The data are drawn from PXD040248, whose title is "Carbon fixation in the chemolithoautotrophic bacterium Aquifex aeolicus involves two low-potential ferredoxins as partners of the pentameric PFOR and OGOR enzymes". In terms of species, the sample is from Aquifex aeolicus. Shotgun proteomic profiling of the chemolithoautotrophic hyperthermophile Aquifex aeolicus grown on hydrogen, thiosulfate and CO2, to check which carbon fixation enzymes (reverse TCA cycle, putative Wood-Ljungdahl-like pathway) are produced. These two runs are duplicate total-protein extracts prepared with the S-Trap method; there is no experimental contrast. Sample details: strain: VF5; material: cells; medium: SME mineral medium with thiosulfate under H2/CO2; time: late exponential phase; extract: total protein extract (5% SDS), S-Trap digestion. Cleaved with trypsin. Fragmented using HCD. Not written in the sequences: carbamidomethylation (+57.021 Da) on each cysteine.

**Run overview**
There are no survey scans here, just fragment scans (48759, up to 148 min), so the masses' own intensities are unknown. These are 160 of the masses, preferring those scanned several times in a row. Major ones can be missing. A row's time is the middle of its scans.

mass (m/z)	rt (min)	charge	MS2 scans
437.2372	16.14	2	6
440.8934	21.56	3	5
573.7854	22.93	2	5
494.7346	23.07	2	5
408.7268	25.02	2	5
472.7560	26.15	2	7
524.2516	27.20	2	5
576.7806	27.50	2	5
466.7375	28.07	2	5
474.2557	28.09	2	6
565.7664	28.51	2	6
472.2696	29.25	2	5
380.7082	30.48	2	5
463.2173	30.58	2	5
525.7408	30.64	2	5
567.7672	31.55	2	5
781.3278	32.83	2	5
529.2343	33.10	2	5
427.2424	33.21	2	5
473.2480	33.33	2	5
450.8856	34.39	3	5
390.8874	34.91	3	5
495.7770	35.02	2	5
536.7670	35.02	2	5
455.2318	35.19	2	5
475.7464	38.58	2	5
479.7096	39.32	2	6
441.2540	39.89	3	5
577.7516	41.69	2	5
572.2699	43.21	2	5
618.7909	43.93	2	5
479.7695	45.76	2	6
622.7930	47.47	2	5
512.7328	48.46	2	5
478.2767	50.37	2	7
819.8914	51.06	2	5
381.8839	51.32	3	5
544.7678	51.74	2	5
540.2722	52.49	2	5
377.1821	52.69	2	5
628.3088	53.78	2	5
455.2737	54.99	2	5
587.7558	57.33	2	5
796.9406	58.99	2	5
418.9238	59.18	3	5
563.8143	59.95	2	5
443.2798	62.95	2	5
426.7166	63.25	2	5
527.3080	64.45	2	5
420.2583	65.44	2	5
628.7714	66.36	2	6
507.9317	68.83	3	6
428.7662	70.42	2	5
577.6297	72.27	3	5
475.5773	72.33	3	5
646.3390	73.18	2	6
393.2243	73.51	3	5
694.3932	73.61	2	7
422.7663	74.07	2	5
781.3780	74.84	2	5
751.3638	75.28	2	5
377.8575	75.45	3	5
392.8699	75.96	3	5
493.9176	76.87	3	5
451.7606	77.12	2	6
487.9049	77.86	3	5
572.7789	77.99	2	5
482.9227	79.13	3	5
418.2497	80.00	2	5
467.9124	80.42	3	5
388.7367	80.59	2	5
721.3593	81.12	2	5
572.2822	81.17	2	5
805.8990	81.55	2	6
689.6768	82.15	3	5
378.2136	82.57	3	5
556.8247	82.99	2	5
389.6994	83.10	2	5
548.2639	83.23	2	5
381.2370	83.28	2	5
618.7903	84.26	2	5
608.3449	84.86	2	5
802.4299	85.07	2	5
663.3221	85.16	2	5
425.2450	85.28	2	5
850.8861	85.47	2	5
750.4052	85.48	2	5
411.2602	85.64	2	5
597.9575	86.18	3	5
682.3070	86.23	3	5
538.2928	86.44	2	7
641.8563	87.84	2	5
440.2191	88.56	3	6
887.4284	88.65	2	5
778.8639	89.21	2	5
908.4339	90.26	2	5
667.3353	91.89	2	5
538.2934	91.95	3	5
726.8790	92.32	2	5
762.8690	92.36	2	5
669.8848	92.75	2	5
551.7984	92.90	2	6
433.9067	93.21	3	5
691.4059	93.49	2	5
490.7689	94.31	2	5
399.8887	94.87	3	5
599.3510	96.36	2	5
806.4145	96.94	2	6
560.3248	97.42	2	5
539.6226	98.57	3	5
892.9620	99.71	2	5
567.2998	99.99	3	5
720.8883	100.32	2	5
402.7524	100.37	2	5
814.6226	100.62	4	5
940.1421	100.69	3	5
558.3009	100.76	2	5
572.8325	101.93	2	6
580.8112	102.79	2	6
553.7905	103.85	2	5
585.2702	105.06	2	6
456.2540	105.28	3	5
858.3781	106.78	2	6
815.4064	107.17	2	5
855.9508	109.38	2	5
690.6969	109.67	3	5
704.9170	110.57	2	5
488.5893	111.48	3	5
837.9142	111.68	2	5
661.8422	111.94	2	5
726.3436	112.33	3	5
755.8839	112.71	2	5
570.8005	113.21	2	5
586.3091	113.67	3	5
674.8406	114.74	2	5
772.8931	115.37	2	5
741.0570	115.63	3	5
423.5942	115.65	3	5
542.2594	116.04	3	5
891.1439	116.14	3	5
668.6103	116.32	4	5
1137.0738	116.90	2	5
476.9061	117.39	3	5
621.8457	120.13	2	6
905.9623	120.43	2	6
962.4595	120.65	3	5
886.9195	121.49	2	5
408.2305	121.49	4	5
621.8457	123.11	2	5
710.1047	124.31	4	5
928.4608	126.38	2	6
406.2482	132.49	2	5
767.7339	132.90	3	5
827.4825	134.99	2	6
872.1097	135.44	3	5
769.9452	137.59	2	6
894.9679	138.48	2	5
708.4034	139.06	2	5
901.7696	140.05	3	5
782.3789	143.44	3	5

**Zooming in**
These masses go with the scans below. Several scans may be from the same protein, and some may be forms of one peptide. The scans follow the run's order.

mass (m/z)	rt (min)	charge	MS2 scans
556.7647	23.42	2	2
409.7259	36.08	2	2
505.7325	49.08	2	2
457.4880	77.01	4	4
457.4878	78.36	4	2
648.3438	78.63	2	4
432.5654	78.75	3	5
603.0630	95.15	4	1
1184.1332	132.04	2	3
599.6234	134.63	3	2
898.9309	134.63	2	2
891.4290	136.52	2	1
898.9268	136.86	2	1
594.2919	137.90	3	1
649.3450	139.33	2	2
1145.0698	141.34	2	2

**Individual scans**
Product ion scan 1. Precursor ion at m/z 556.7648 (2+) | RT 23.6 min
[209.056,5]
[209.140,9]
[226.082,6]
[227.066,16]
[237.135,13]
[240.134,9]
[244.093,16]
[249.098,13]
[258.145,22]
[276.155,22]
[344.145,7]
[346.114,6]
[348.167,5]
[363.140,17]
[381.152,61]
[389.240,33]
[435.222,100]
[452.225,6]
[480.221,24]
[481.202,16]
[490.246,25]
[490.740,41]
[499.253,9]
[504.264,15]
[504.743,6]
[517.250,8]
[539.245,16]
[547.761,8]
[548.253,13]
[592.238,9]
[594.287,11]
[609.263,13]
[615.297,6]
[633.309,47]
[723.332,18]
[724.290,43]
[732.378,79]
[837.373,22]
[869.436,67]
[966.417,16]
Fragment assignments:
  276.155 y2+ +EK
  389.240 y3+ +L
  504.264 y4+ +D
  633.309 y5+ +E
  732.378 y6+ +V
  869.436 y7+ +H
  435.222 y7++
  499.253 y8++ +Q
  244.093 b2+ +DQ
  381.152 b3+ +H
  480.221 b4+ +V
  609.263 b5+ +E
  724.290 b6+ +D
  837.373 b7+ +L
  966.417 b8+ +E
  258.145 y2-H2O+
  615.297 y5-H2O+
  490.246 y8-H2O++
  490.740 y8-NH3++
  226.082 b2-H2O+
  227.066 b2-NH3+
  363.140 b3-H2O+
  592.238 b5-NH3+
  452.225 a4+
  547.761 precursor-H2O++
  548.253 precursor-NH3++
  209.140 int. HV-CO
  237.135 int. HV
  344.145 int. VED
  481.202 int. HVED
Ranking: {"DQHVEDLEK": "secure, 99%"}
Source protein: Carbon monoxide dehydrogenase (aq_1192, O67252)

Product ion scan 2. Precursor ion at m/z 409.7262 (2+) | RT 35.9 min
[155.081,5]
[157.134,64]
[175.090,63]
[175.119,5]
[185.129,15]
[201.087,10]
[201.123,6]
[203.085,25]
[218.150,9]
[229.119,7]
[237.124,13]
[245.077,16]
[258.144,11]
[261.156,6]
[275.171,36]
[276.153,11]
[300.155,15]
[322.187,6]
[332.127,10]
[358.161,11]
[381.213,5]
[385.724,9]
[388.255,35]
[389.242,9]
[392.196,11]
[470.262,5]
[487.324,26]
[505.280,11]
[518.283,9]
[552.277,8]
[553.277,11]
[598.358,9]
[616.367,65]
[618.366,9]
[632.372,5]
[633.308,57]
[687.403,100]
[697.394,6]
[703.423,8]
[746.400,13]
Fragment assignments:
  218.150 y2+ +AK
  275.171 y3+ +G
  388.255 y4+ +L
  487.324 y5+ +V
  616.367 y6+ +E
  687.403 y7+ +A
  203.085 b2+ +MA
  332.127 b3+ +E
  201.123 y2-NH3+
  258.144 y3-NH3+
  598.358 y6-H2O+
  175.090 a2+
  201.087 int. AE
  229.119 int. EV
  300.155 int. AEV
Ranking: {"MAEVLGAK": "secure, 99%"}
Source protein: Carbon monoxide dehydrogenase (aq_1192, O67252)

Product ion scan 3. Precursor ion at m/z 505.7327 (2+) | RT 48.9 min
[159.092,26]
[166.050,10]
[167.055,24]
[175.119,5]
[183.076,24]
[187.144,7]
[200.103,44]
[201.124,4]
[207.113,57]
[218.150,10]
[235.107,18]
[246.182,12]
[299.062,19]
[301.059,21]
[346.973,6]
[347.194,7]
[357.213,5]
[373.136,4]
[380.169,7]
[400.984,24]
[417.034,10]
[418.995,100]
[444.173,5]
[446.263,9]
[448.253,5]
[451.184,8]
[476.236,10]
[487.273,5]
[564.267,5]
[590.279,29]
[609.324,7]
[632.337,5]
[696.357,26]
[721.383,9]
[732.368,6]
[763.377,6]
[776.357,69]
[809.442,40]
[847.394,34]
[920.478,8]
Fragment assignments:
  218.150 y2+ +AK
  347.194 y3+ +E
  476.236 y4+ +E
  590.279 y5+ +N
  776.357 y6+ +W
  847.394 y7+ +A
  235.107 b2+ +YA
  201.124 y2-NH3+
  380.169 y6-NH3++
  207.113 a2+
  373.136 int. NEE
  444.173 int. NEEA
  159.092 W immonium
Ranking: {"YAWNEEAK": "secure, 99%"}
Source protein: Carbon monoxide dehydrogenase (aq_1192, O67252)

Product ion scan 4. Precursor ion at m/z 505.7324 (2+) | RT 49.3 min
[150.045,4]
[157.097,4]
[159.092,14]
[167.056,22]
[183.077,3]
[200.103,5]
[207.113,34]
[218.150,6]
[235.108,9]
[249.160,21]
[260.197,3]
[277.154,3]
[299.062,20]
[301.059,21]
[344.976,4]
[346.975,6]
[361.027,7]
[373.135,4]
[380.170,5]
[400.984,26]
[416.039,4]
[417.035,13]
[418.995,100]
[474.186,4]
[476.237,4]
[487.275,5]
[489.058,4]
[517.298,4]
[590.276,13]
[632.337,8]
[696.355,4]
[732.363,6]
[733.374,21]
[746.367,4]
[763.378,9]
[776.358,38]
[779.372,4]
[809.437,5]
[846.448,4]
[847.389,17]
Same precursor as scan 3 and at about the same time. The peaks in common include scan 3's b2+, y2+, y4+, y5+, y6+ and y7+.
Fragment assignments:
  218.150 y2+ +AK
  476.237 y4+ +EE
  590.276 y5+ +N
  776.358 y6+ +W
  847.389 y7+ +A
  235.108 b2+ +YA
  380.170 y6-NH3++
  207.113 a2+
  373.135 int. NEE
  159.092 W immonium
Ranking: {"YAWNEEAK": "secure, 99%"}
Source protein: Carbon monoxide dehydrogenase (aq_1192, O67252)

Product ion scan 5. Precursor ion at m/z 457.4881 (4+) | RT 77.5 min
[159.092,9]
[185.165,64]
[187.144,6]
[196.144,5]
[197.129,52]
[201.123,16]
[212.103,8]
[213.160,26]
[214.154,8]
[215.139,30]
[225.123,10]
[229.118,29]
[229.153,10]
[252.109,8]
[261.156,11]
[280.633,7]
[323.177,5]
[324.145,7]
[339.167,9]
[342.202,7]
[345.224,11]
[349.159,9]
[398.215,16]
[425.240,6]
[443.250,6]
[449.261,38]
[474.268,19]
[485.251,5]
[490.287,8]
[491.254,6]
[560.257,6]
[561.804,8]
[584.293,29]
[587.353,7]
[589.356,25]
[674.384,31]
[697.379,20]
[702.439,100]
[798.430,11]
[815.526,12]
Fragment assignments:
  261.156 y2+ +NK
  398.215 y3+ +H
  584.293 y4+ +W
  697.379 y5+ +I
  798.430 y6+ +T
  561.804 y9++ +PNL
  225.123 b2-H2O+
  339.167 b3-H2O+
  215.139 a2+
  560.257 int. PNHPN
  159.092 W immonium
Ranking: {"EINPNHPNLTIWHNK": "probable, 90%"}
Source protein: Carbon monoxide dehydrogenase (aq_1192, O67252)

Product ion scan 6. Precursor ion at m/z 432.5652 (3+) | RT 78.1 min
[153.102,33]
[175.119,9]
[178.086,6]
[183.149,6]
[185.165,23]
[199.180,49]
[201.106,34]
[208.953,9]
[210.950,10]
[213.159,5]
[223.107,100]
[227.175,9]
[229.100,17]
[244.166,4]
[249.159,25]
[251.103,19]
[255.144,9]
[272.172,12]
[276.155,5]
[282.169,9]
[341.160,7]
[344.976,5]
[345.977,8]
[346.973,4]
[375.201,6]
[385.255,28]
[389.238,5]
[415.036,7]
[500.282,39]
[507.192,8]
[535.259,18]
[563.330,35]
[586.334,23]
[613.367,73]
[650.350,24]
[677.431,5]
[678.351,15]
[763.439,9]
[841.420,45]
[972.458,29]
Fragment assignments:
  244.166 y2+ +PK
  563.330 y4+ +YR
  282.169 y4++
  678.351 y5+ +D
  841.420 y6+ +Y
  972.458 y7+ +M
  535.259 y8++ +P
  227.175 b2+ +II
  199.180 a2+
  507.192 int. PMYD
Ranking: {"IIPMYDYRPK": "secure, 99%"}
Source protein: Carbon monoxide dehydrogenase (aq_1192, O67252)

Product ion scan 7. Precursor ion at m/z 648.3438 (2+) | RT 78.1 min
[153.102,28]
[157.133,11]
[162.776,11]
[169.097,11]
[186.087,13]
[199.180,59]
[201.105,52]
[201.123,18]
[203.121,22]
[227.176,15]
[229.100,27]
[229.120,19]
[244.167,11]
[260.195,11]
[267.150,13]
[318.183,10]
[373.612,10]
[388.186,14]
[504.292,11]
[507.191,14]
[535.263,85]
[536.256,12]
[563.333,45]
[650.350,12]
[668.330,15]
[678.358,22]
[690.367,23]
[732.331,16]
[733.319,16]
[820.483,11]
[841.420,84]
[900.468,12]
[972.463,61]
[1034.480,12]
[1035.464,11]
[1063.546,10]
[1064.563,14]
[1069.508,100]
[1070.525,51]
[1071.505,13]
Same neutral mass as scan 6, at another charge and at about the same time. Recurring here: scan 6's b2+, y2+, y4+, y5+, y6+, y7+ and y8++.
Fragment assignments:
  244.167 y2+ +PK
  563.333 y4+ +YR
  678.358 y5+ +D
  841.420 y6+ +Y
  972.463 y7+ +M
  1069.508 y8+ +P
  535.263 y8++
  227.176 b2+ +II
  199.180 a2+
  201.105 int. PM-CO
  229.100 int. PM
  507.191 int. PMYD
Ranking: {"IIPMYDYRPK": "secure, 99%"}
Source protein: Carbon monoxide dehydrogenase (aq_1192, O67252)

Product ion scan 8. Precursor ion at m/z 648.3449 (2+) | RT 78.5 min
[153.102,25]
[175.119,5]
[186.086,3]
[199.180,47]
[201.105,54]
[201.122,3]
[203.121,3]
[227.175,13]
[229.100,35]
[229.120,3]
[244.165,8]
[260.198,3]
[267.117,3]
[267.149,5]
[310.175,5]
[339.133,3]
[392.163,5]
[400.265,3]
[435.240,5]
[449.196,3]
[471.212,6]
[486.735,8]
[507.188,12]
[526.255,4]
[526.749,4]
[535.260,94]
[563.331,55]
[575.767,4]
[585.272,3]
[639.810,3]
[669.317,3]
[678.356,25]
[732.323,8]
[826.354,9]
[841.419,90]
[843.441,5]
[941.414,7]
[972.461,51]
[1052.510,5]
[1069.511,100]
The same neutral mass as scan 6, in a different charge state and at about the same time. The peaks in common include that scan's b2+, y2+, y4+, y5+, y6+, y7+ and y8++.
Fragment assignments:
  244.165 y2+ +PK
  400.265 y3+ +R
  563.331 y4+ +Y
  678.356 y5+ +D
  841.419 y6+ +Y
  972.461 y7+ +M
  486.735 y7++
  1069.511 y8+ +P
  535.260 y8++
  227.175 b2+ +II
  526.255 y8-H2O++
  526.749 y8-NH3++
  199.180 a2+
  201.105 int. PM-CO
  229.100 int. PM
  392.163 int. PMY
  507.188 int. PMYD
  826.354 int. PMYDYR
Ranking: {"IIPMYDYRPK": "secure, 99%"}
Source protein: Carbon monoxide dehydrogenase (aq_1192, O67252)

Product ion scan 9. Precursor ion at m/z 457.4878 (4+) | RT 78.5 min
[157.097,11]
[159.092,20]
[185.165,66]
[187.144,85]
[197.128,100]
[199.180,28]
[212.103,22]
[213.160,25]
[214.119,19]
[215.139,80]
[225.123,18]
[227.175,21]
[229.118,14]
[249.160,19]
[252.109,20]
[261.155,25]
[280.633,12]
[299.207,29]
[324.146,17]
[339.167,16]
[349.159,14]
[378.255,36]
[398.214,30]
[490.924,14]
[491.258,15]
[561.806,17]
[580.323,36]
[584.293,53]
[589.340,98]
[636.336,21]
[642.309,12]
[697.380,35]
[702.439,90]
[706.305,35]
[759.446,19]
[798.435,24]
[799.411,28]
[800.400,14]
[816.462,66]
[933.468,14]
Same precursor as scan 5. Recurring here: scan 5's y2+, y3+, y4+, y5+ and y9++.
Fragment assignments:
  261.155 y2+ +NK
  398.214 y3+ +H
  584.293 y4+ +W
  697.380 y5+ +I
  561.806 y9++
  490.924 y12+++ +PNH
  225.123 b2-H2O+
  339.167 b3-H2O+
  215.139 a2+
  349.159 int. PNH
  159.092 W immonium
  491.258 y12+++ 13C
Ranking: {"EINPNHPNLTIWHNK": "secure, 99%"}
Source protein: Carbon monoxide dehydrogenase (aq_1192, O67252)
Probably co-isolated: VGGIPTIMK, charge 2, m/z 458.27; its peaks: b2+ 157.097, b3+ 214.119, y5+ 589.340, y7+ 759.446, y8+ 816.462

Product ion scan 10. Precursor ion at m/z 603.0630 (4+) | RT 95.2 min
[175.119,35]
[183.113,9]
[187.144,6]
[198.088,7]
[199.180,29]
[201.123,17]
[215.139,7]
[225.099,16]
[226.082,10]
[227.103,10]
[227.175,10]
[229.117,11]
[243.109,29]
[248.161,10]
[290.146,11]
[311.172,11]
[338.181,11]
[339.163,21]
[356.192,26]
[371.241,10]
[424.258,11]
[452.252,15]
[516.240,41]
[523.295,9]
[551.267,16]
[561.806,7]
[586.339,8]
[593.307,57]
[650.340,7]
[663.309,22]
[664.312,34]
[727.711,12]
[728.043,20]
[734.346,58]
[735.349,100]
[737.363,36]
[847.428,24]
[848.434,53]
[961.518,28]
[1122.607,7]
Fragment assignments:
  1122.607 y9+
  561.806 y9++
  727.711 y18+++
  229.117 b2+ +ID
  848.434 b15-NH3++
  201.123 a2+
  728.043 y18+++ 13C
Ranking: {"IDPEKEINPNHPNLTIWHNK": "uncertain, 60%", "other": "uncertain, 40%"}
Source protein: Carbon monoxide dehydrogenase (aq_1192, O67252), if the peptide is right
Probably co-isolated: QNLIAFPEDR, charge 2, m/z 601.81; its peaks: y1+ 175.119, b2+ 243.109, y2+ 290.146, b3+ 356.192, y4+ 516.240, y5+ 663.309, y6+ 734.346, y7+ 847.428

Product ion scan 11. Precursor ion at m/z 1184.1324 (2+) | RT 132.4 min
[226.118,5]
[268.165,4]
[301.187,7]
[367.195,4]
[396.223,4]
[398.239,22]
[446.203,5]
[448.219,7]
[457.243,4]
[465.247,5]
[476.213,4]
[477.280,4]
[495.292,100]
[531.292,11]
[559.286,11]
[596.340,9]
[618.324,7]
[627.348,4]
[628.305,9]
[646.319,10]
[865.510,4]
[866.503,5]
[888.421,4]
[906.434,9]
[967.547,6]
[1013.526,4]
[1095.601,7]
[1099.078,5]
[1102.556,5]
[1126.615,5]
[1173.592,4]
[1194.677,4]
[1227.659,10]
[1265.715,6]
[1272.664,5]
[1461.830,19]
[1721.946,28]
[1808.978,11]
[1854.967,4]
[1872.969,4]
Fragment assignments:
  301.187 y3+ +PGK
  398.239 y4+ +P
  495.292 y5+ +P
  596.340 y6+ +T
  865.510 y9+ +GVL
  1095.601 y11+ +TE
  1194.677 y12+ +V
  1265.715 y13+ +A
  1461.830 y15+ +PV
  1721.946 y17+ +PY
  1808.978 y18+ +S
  1099.078 y22++
  268.165 b3+ +LGP
  396.223 b5+ +AG
  559.286 b6+ +Y
  646.319 b7+ +S
  906.434 b9+ +PY
  1102.556 b11+ +PV
  1173.592 b12+ +A
  1272.664 b13+ +V
  1872.969 b19+
  628.305 b7-H2O+
  888.421 b9-H2O+
  1854.967 b19-H2O+
  531.292 a6+
  618.324 a7+
  226.118 int. GPA
  457.243 int. PYPV
  476.213 int. PAGYS
  627.348 int. PYPVAV
Ranking: {"LGPAGYSPYPVAVTEGVLTPPPGK": "secure, 99%"}
Source protein: Carbon monoxide dehydrogenase (aq_1192, O67252)

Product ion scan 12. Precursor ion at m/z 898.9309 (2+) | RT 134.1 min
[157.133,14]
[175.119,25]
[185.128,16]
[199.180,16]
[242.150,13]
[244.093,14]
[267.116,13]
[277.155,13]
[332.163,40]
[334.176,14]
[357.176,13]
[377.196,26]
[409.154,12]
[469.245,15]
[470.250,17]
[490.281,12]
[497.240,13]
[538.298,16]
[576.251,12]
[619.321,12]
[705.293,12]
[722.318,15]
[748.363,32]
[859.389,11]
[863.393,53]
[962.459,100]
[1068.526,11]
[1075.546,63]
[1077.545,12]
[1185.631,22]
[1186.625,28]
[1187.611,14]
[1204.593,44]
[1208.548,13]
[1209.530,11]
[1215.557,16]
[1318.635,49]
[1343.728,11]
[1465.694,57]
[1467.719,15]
Fragment assignments:
  175.119 y1+ +R
  377.196 y3+ +AM
  490.281 y4+ +I
  619.321 y5+ +E
  748.363 y6+ +E
  863.393 y7+ +D
  962.459 y8+ +V
  1075.546 y9+ +I
  1204.593 y10+ +E
  1318.635 y11+ +N
  1465.694 y12+ +F
  185.128 b2+ +AL
  332.163 b3+ +M[+15.9949]
  722.318 b6+ +FNE
  576.251 b5-NH3+
  705.293 b6-NH3+
  157.133 a2+
  244.093 int. NE
  357.176 int. NEI
  409.154 int. M[+15.9949]FN
Ranking: {"ALM[+15.9949]FNEIVDEEIAMR": "secure, 99%"}
Source protein: Carbon monoxide dehydrogenase (aq_1192, O67252)

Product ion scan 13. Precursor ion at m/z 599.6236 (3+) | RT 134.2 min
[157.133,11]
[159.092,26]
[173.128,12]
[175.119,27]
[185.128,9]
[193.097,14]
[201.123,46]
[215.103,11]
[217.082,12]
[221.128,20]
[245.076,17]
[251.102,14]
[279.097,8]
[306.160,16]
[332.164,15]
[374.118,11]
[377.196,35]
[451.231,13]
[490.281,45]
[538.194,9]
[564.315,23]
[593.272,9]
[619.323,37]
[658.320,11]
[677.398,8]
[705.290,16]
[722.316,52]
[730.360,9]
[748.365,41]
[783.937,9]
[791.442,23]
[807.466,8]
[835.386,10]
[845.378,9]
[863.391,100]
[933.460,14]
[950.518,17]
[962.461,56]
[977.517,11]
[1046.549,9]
Same neutral mass as scan 12, at another charge and at about the same time. The peaks in common include scan 12's b6+, y1+, y3+, y4+, y5+, y6+, y7+ and y8+.
Fragment assignments:
  175.119 y1+ +R
  306.160 y2+ +M
  377.196 y3+ +A
  490.281 y4+ +I
  619.323 y5+ +E
  748.365 y6+ +E
  863.391 y7+ +D
  962.461 y8+ +V
  185.128 b2+ +AL
  332.164 b3+ +M[+15.9949]
  593.272 b5+ +FN
  722.316 b6+ +E
  730.360 y6-H2O+
  845.378 y7-H2O+
  658.320 b6-CH4SO+
  705.290 b6-NH3+
  157.133 a2+
  215.103 int. VD
  217.082 int. DE-CO
  245.076 int. DE
  374.118 int. DEE
  538.194 int. M[+15.9949]FNE
Ranking: {"ALM[+15.9949]FNEIVDEEIAMR": "secure, 99%"}
Source protein: Carbon monoxide dehydrogenase (aq_1192, O67252)
Probably co-isolated: GYWNILFER, charge 2, m/z 599.31; its peaks: y3+ 451.231, y4+ 564.315, y5+ 677.398, y6+ 791.442, y7+ 977.517

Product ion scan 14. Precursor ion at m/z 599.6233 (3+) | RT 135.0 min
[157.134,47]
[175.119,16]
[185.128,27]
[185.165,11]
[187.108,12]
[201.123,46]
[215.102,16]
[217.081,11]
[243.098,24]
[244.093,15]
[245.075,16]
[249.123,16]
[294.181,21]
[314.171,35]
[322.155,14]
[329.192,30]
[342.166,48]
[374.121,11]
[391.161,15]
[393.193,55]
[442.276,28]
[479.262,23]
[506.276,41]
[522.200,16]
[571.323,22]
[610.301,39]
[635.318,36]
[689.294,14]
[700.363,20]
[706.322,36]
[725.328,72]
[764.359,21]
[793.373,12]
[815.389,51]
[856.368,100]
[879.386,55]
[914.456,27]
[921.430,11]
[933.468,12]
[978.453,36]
Fragment assignments:
  175.119 y1+ +R
  322.155 y2+ +M[+15.9949]
  393.193 y3+ +A
  506.276 y4+ +I
  635.318 y5+ +E
  764.359 y6+ +E
  879.386 y7+ +D
  978.453 y8+ +V
  185.128 b2+ +AL
  706.322 b6+
  329.192 y3-CH4SO+
  442.276 y4-CH4SO+
  571.323 y5-CH4SO+
  700.363 y6-CH4SO+
  815.389 y7-CH4SO+
  914.456 y8-CH4SO+
  689.294 b6-NH3+
  157.134 a2+
  314.171 int. EIA
  374.121 int. DEE
  391.161 int. FNE
  522.200 int. MFNE
Ranking: {"ALMFNEIVDEEIAM[+15.9949]R": "secure, 99%"}
Source protein: Carbon monoxide dehydrogenase (aq_1192, O67252)

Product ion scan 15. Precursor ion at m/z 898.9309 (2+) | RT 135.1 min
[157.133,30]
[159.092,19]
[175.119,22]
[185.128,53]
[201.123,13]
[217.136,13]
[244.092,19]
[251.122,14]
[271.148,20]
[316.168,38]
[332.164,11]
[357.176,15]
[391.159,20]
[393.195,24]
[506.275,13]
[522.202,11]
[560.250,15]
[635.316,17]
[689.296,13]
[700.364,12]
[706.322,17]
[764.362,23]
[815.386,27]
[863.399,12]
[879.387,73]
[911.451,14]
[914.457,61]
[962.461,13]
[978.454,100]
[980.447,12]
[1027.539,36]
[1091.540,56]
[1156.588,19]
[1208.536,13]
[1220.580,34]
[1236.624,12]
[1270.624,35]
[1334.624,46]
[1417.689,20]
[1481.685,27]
Same neutral mass as scan 14, at another charge and at about the same time. The peaks in common include scan 14's b6+, y1+, y3+, y4+, y5+, y6+, y7+ and y8+.
Fragment assignments:
  175.119 y1+ +R
  393.195 y3+ +AM[+15.9949]
  506.275 y4+ +I
  635.316 y5+ +E
  764.362 y6+ +E
  879.387 y7+ +D
  978.454 y8+ +V
  1091.540 y9+ +I
  1220.580 y10+ +E
  1334.624 y11+ +N
  1481.685 y12+ +F
  185.128 b2+ +AL
  316.168 b3+ +M
  706.322 b6+ +FNE
  700.364 y6-CH4SO+
  815.386 y7-CH4SO+
  914.457 y8-CH4SO+
  1027.539 y9-CH4SO+
  1156.588 y10-CH4SO+
  1270.624 y11-CH4SO+
  1417.689 y12-CH4SO+
  560.250 b5-NH3+
  689.296 b6-NH3+
  157.133 a2+
  244.092 int. NE
  332.164 int. IAM[+15.9949]
  357.176 int. NEI
  391.159 int. FNE
  522.202 int. MFNE
Ranking: {"ALMFNEIVDEEIAM[+15.9949]R": "secure, 99%"}
Source protein: Carbon monoxide dehydrogenase (aq_1192, O67252)

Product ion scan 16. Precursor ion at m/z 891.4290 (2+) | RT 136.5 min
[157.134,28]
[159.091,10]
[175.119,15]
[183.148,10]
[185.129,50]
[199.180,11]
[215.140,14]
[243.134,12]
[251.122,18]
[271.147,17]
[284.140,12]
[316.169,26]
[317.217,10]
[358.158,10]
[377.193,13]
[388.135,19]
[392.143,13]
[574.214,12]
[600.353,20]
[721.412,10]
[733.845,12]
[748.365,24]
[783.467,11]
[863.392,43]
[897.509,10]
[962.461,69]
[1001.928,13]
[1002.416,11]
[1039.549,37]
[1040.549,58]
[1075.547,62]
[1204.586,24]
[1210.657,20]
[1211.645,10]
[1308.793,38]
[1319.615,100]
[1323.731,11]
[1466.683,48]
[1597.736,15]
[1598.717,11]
Compared with scan 12, this peptide measures about 15.00 Da lighter. The peaks in common include scan 12's b2+, y1+, y3+, y6+, y7+, y8+, y9+ and y10+.
Fragment assignments:
  175.119 y1+ +R
  377.193 y3+ +AM
  748.365 y6+ +EEI
  863.392 y7+ +D
  962.461 y8+ +V
  1075.547 y9+ +I
  1204.586 y10+ +E
  1319.615 y11+ +N[+0.9840]
  1466.683 y12+ +F
  733.845 y12++
  1597.736 y13+ +M
  185.129 b2+ +AL
  316.169 b3+ +M
  157.134 a2+
  215.140 int. EI-CO
  243.134 int. EI
  358.158 int. N[+0.9840]EI
  392.143 int. FN[+0.9840]E
Ranking: {"ALMFN[+0.9840]EIVDEEIAMR": "secure, 99%"}
Source protein: Carbon monoxide dehydrogenase (aq_1192, O67252)

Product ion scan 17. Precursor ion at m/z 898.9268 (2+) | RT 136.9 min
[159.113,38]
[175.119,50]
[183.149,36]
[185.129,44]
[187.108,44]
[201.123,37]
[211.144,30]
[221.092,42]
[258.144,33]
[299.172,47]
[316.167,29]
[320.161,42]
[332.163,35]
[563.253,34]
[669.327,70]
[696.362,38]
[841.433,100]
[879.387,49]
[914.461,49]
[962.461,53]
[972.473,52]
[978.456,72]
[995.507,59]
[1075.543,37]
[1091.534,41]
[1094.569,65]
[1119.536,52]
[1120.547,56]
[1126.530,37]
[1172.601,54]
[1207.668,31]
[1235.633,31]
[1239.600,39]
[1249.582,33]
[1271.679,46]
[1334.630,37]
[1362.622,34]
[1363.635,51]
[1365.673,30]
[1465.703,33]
Same precursor as scan 15, but 2 min later. Shared peaks include that scan's b2+, b3+, y1+, y7+, y8+, y9+ and y11+.
Fragment assignments:
  175.119 y1+ +R
  879.387 y7+
  978.456 y8+ +V
  1091.534 y9+ +I
  1334.630 y11+ +NE
  185.129 b2+ +AL
  316.167 b3+ +M
  914.461 y8-CH4SO+
Ranking: {"ALMFNEIVDEEIAM[+15.9949]R": "probable, 90%"}
Source protein: Carbon monoxide dehydrogenase (aq_1192, O67252)
Probably co-isolated: YGVLNEFMPDFLGHR, charge 2, m/z 897.94; its peaks: b2+ 221.092, b3+ 320.161, y7+ 841.433, y8+ 972.473, y9+ 1119.536, y11+ 1362.622

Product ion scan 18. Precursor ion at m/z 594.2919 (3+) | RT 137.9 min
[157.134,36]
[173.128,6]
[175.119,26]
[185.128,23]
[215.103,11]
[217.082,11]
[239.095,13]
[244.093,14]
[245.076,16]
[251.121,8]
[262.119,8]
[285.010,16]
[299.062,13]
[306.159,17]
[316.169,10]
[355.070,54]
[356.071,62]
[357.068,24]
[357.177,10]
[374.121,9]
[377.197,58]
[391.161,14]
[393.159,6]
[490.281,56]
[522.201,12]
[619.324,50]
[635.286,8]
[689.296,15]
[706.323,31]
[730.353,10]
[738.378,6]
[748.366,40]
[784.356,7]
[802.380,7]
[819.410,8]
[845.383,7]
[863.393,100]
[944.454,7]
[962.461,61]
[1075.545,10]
Against scan 16, this peptide measures about 0.99 Da lighter. Recurring here: that scan's b2+, b3+, y1+, y3+, y6+, y7+, y8+ and y9+.
Fragment assignments:
  175.119 y1+ +R
  306.159 y2+ +M
  377.197 y3+ +A
  490.281 y4+ +I
  619.324 y5+ +E
  748.366 y6+ +E
  863.393 y7+ +D
  962.461 y8+ +V
  1075.545 y9+ +I
  185.128 b2+ +AL
  316.169 b3+ +M
  706.323 b6+ +FNE
  819.410 b7+ +I
  730.353 y6-H2O+
  845.383 y7-H2O+
  944.454 y8-H2O+
  689.296 b6-NH3+
  802.380 b7-NH3+
  157.134 a2+
  215.103 int. VD
  217.082 int. DE-CO
  244.093 int. NE
  245.076 int. DE
  262.119 int. FN
  357.177 int. NEI
  374.121 int. DEE
  391.161 int. FNE
  393.159 int. MFN
  522.201 int. MFNE
Ranking: {"ALMFNEIVDEEIAMR": "secure, 99%"}
Source protein: Carbon monoxide dehydrogenase (aq_1192, O67252)

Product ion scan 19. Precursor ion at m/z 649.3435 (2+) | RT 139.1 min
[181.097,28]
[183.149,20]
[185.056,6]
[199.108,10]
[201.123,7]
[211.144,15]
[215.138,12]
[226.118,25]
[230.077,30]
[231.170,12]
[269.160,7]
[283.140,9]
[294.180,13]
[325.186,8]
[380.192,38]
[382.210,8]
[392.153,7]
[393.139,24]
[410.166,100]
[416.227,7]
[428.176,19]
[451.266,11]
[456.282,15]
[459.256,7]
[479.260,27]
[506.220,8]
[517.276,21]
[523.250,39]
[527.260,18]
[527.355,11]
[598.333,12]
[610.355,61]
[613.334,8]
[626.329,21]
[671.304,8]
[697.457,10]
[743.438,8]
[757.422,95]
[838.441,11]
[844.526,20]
Fragment assignments:
  231.170 y2+ +VL
  456.282 y4+ +PQ
  610.355 y6+ +PG
  757.422 y7+ +F
  230.077 b2+ +DN
  428.176 b4+ +PT
  410.166 b4-H2O+
  523.250 b5-H2O+
  671.304 b6-NH3+
  181.097 int. PT-H2O
  199.108 int. PT
  215.138 int. TI
  226.118 int. PQ
  283.140 int. GPQ
  325.186 int. PQV
  380.192 int. PGPQ
  382.210 int. GPQV
  459.256 int. PTIF
  479.260 int. PGPQV
  613.334 int. PTIFPG
Ranking: {"DNPTIFPGPQVL": "secure, 99%"}
Source protein: Carbon monoxide dehydrogenase (aq_1192, O67252)

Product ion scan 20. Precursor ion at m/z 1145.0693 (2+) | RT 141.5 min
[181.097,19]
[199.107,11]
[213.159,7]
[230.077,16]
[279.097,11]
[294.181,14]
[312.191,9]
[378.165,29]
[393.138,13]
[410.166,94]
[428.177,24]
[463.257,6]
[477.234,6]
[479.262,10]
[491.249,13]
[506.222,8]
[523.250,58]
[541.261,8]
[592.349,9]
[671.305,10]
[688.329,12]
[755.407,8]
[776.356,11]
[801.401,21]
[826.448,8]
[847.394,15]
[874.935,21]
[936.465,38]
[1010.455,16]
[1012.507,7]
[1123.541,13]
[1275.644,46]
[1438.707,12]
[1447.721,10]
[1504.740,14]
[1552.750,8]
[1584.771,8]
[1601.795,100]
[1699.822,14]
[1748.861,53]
Compared with scan 19, this peptide measures about 991.45 Da heavier. Recurring here: scan 19's b2+ and b4+. Shifted by that mass: that scan's y4+ to 1447.721 (y12+ here), y6+ to 1601.795 (y14+ here), y7+ to 1748.861 (y15+ here).
Fragment assignments:
  776.356 y6+
  847.394 y7+ +A
  1010.455 y8+ +Y
  1123.541 y9+ +L
  1447.721 y12+ +PQV
  1504.740 y13+ +G
  1601.795 y14+ +P
  801.401 y14++
  1748.861 y15+ +F
  874.935 y15++
  230.077 b2+ +DN
  428.177 b4+ +PT
  541.261 b5+ +I
  688.329 b6+ +F
  1584.771 y14-NH3+
  410.166 b4-H2O+
  523.250 b5-H2O+
  671.305 b6-NH3+
  181.097 int. PT-H2O
  199.107 int. PT
  213.159 int. VL
  294.181 int. PTI-H2O
  312.191 int. PTI
  479.262 int. PGPQV
  592.349 int. PGPQVL
Ranking: {"DNPTIFPGPQVLYAWNEEAK": "probable, 90%"}
Source protein: Carbon monoxide dehydrogenase (aq_1192, O67252)
Probably co-isolated: YDVIVFNYPEIPFTESEVK, charge 2, m/z 1145.07; its peaks: b2+ 279.097, b3+ 378.165, b4+ 491.249, y8+ 936.465, y11+ 1275.644, y12+ 1438.707, y13+ 1552.750, y14+ 1699.822

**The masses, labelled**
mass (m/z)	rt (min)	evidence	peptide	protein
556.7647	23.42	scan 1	DQHVEDLEK	Carbon monoxide dehydrogenase (O67252)
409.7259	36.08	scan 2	MAEVLGAK	Carbon monoxide dehydrogenase (O67252)
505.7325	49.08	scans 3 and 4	YAWNEEAK	Carbon monoxide dehydrogenase (O67252)
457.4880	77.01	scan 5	EINPNHPNLTIWHNK	Carbon monoxide dehydrogenase (O67252)
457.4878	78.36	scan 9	EINPNHPNLTIWHNK	Carbon monoxide dehydrogenase (O67252)
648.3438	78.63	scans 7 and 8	IIPMYDYRPK	Carbon monoxide dehydrogenase (O67252)
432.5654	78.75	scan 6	IIPMYDYRPK	Carbon monoxide dehydrogenase (O67252)
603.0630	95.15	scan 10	IDPEKEINPNHPNLTIWHNK (uncertain)	Carbon monoxide dehydrogenase (O67252), if the peptide is right
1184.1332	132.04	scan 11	LGPAGYSPYPVAVTEGVLTPPPGK	Carbon monoxide dehydrogenase (O67252)
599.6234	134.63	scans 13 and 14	ALM[+15.9949]FNEIVDEEIAMR	Carbon monoxide dehydrogenase (O67252)
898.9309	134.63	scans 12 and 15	ALMFNEIVDEEIAM[+15.9949]R	Carbon monoxide dehydrogenase (O67252)
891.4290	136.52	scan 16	ALMFN[+0.9840]EIVDEEIAMR	Carbon monoxide dehydrogenase (O67252)
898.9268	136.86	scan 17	ALMFNEIVDEEIAM[+15.9949]R	Carbon monoxide dehydrogenase (O67252)
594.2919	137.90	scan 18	ALMFNEIVDEEIAMR	Carbon monoxide dehydrogenase (O67252)
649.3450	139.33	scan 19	DNPTIFPGPQVL	Carbon monoxide dehydrogenase (O67252)
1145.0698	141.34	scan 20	DNPTIFPGPQVLYAWNEEAK	Carbon monoxide dehydrogenase (O67252)

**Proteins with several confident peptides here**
- Scans 1, 2, 3, 4, 5, 6, 7, 8, 9, 11, 12, 13, 14, 15, 16, 17, 18, 19 and 20: 9 peptides of Carbon monoxide dehydrogenase (aq_1192, O67252). These scans cover residues 4-42, 52-71, 80-97, 106-120 and 167-175 of its 189 residues. Scan 10 may belong here too.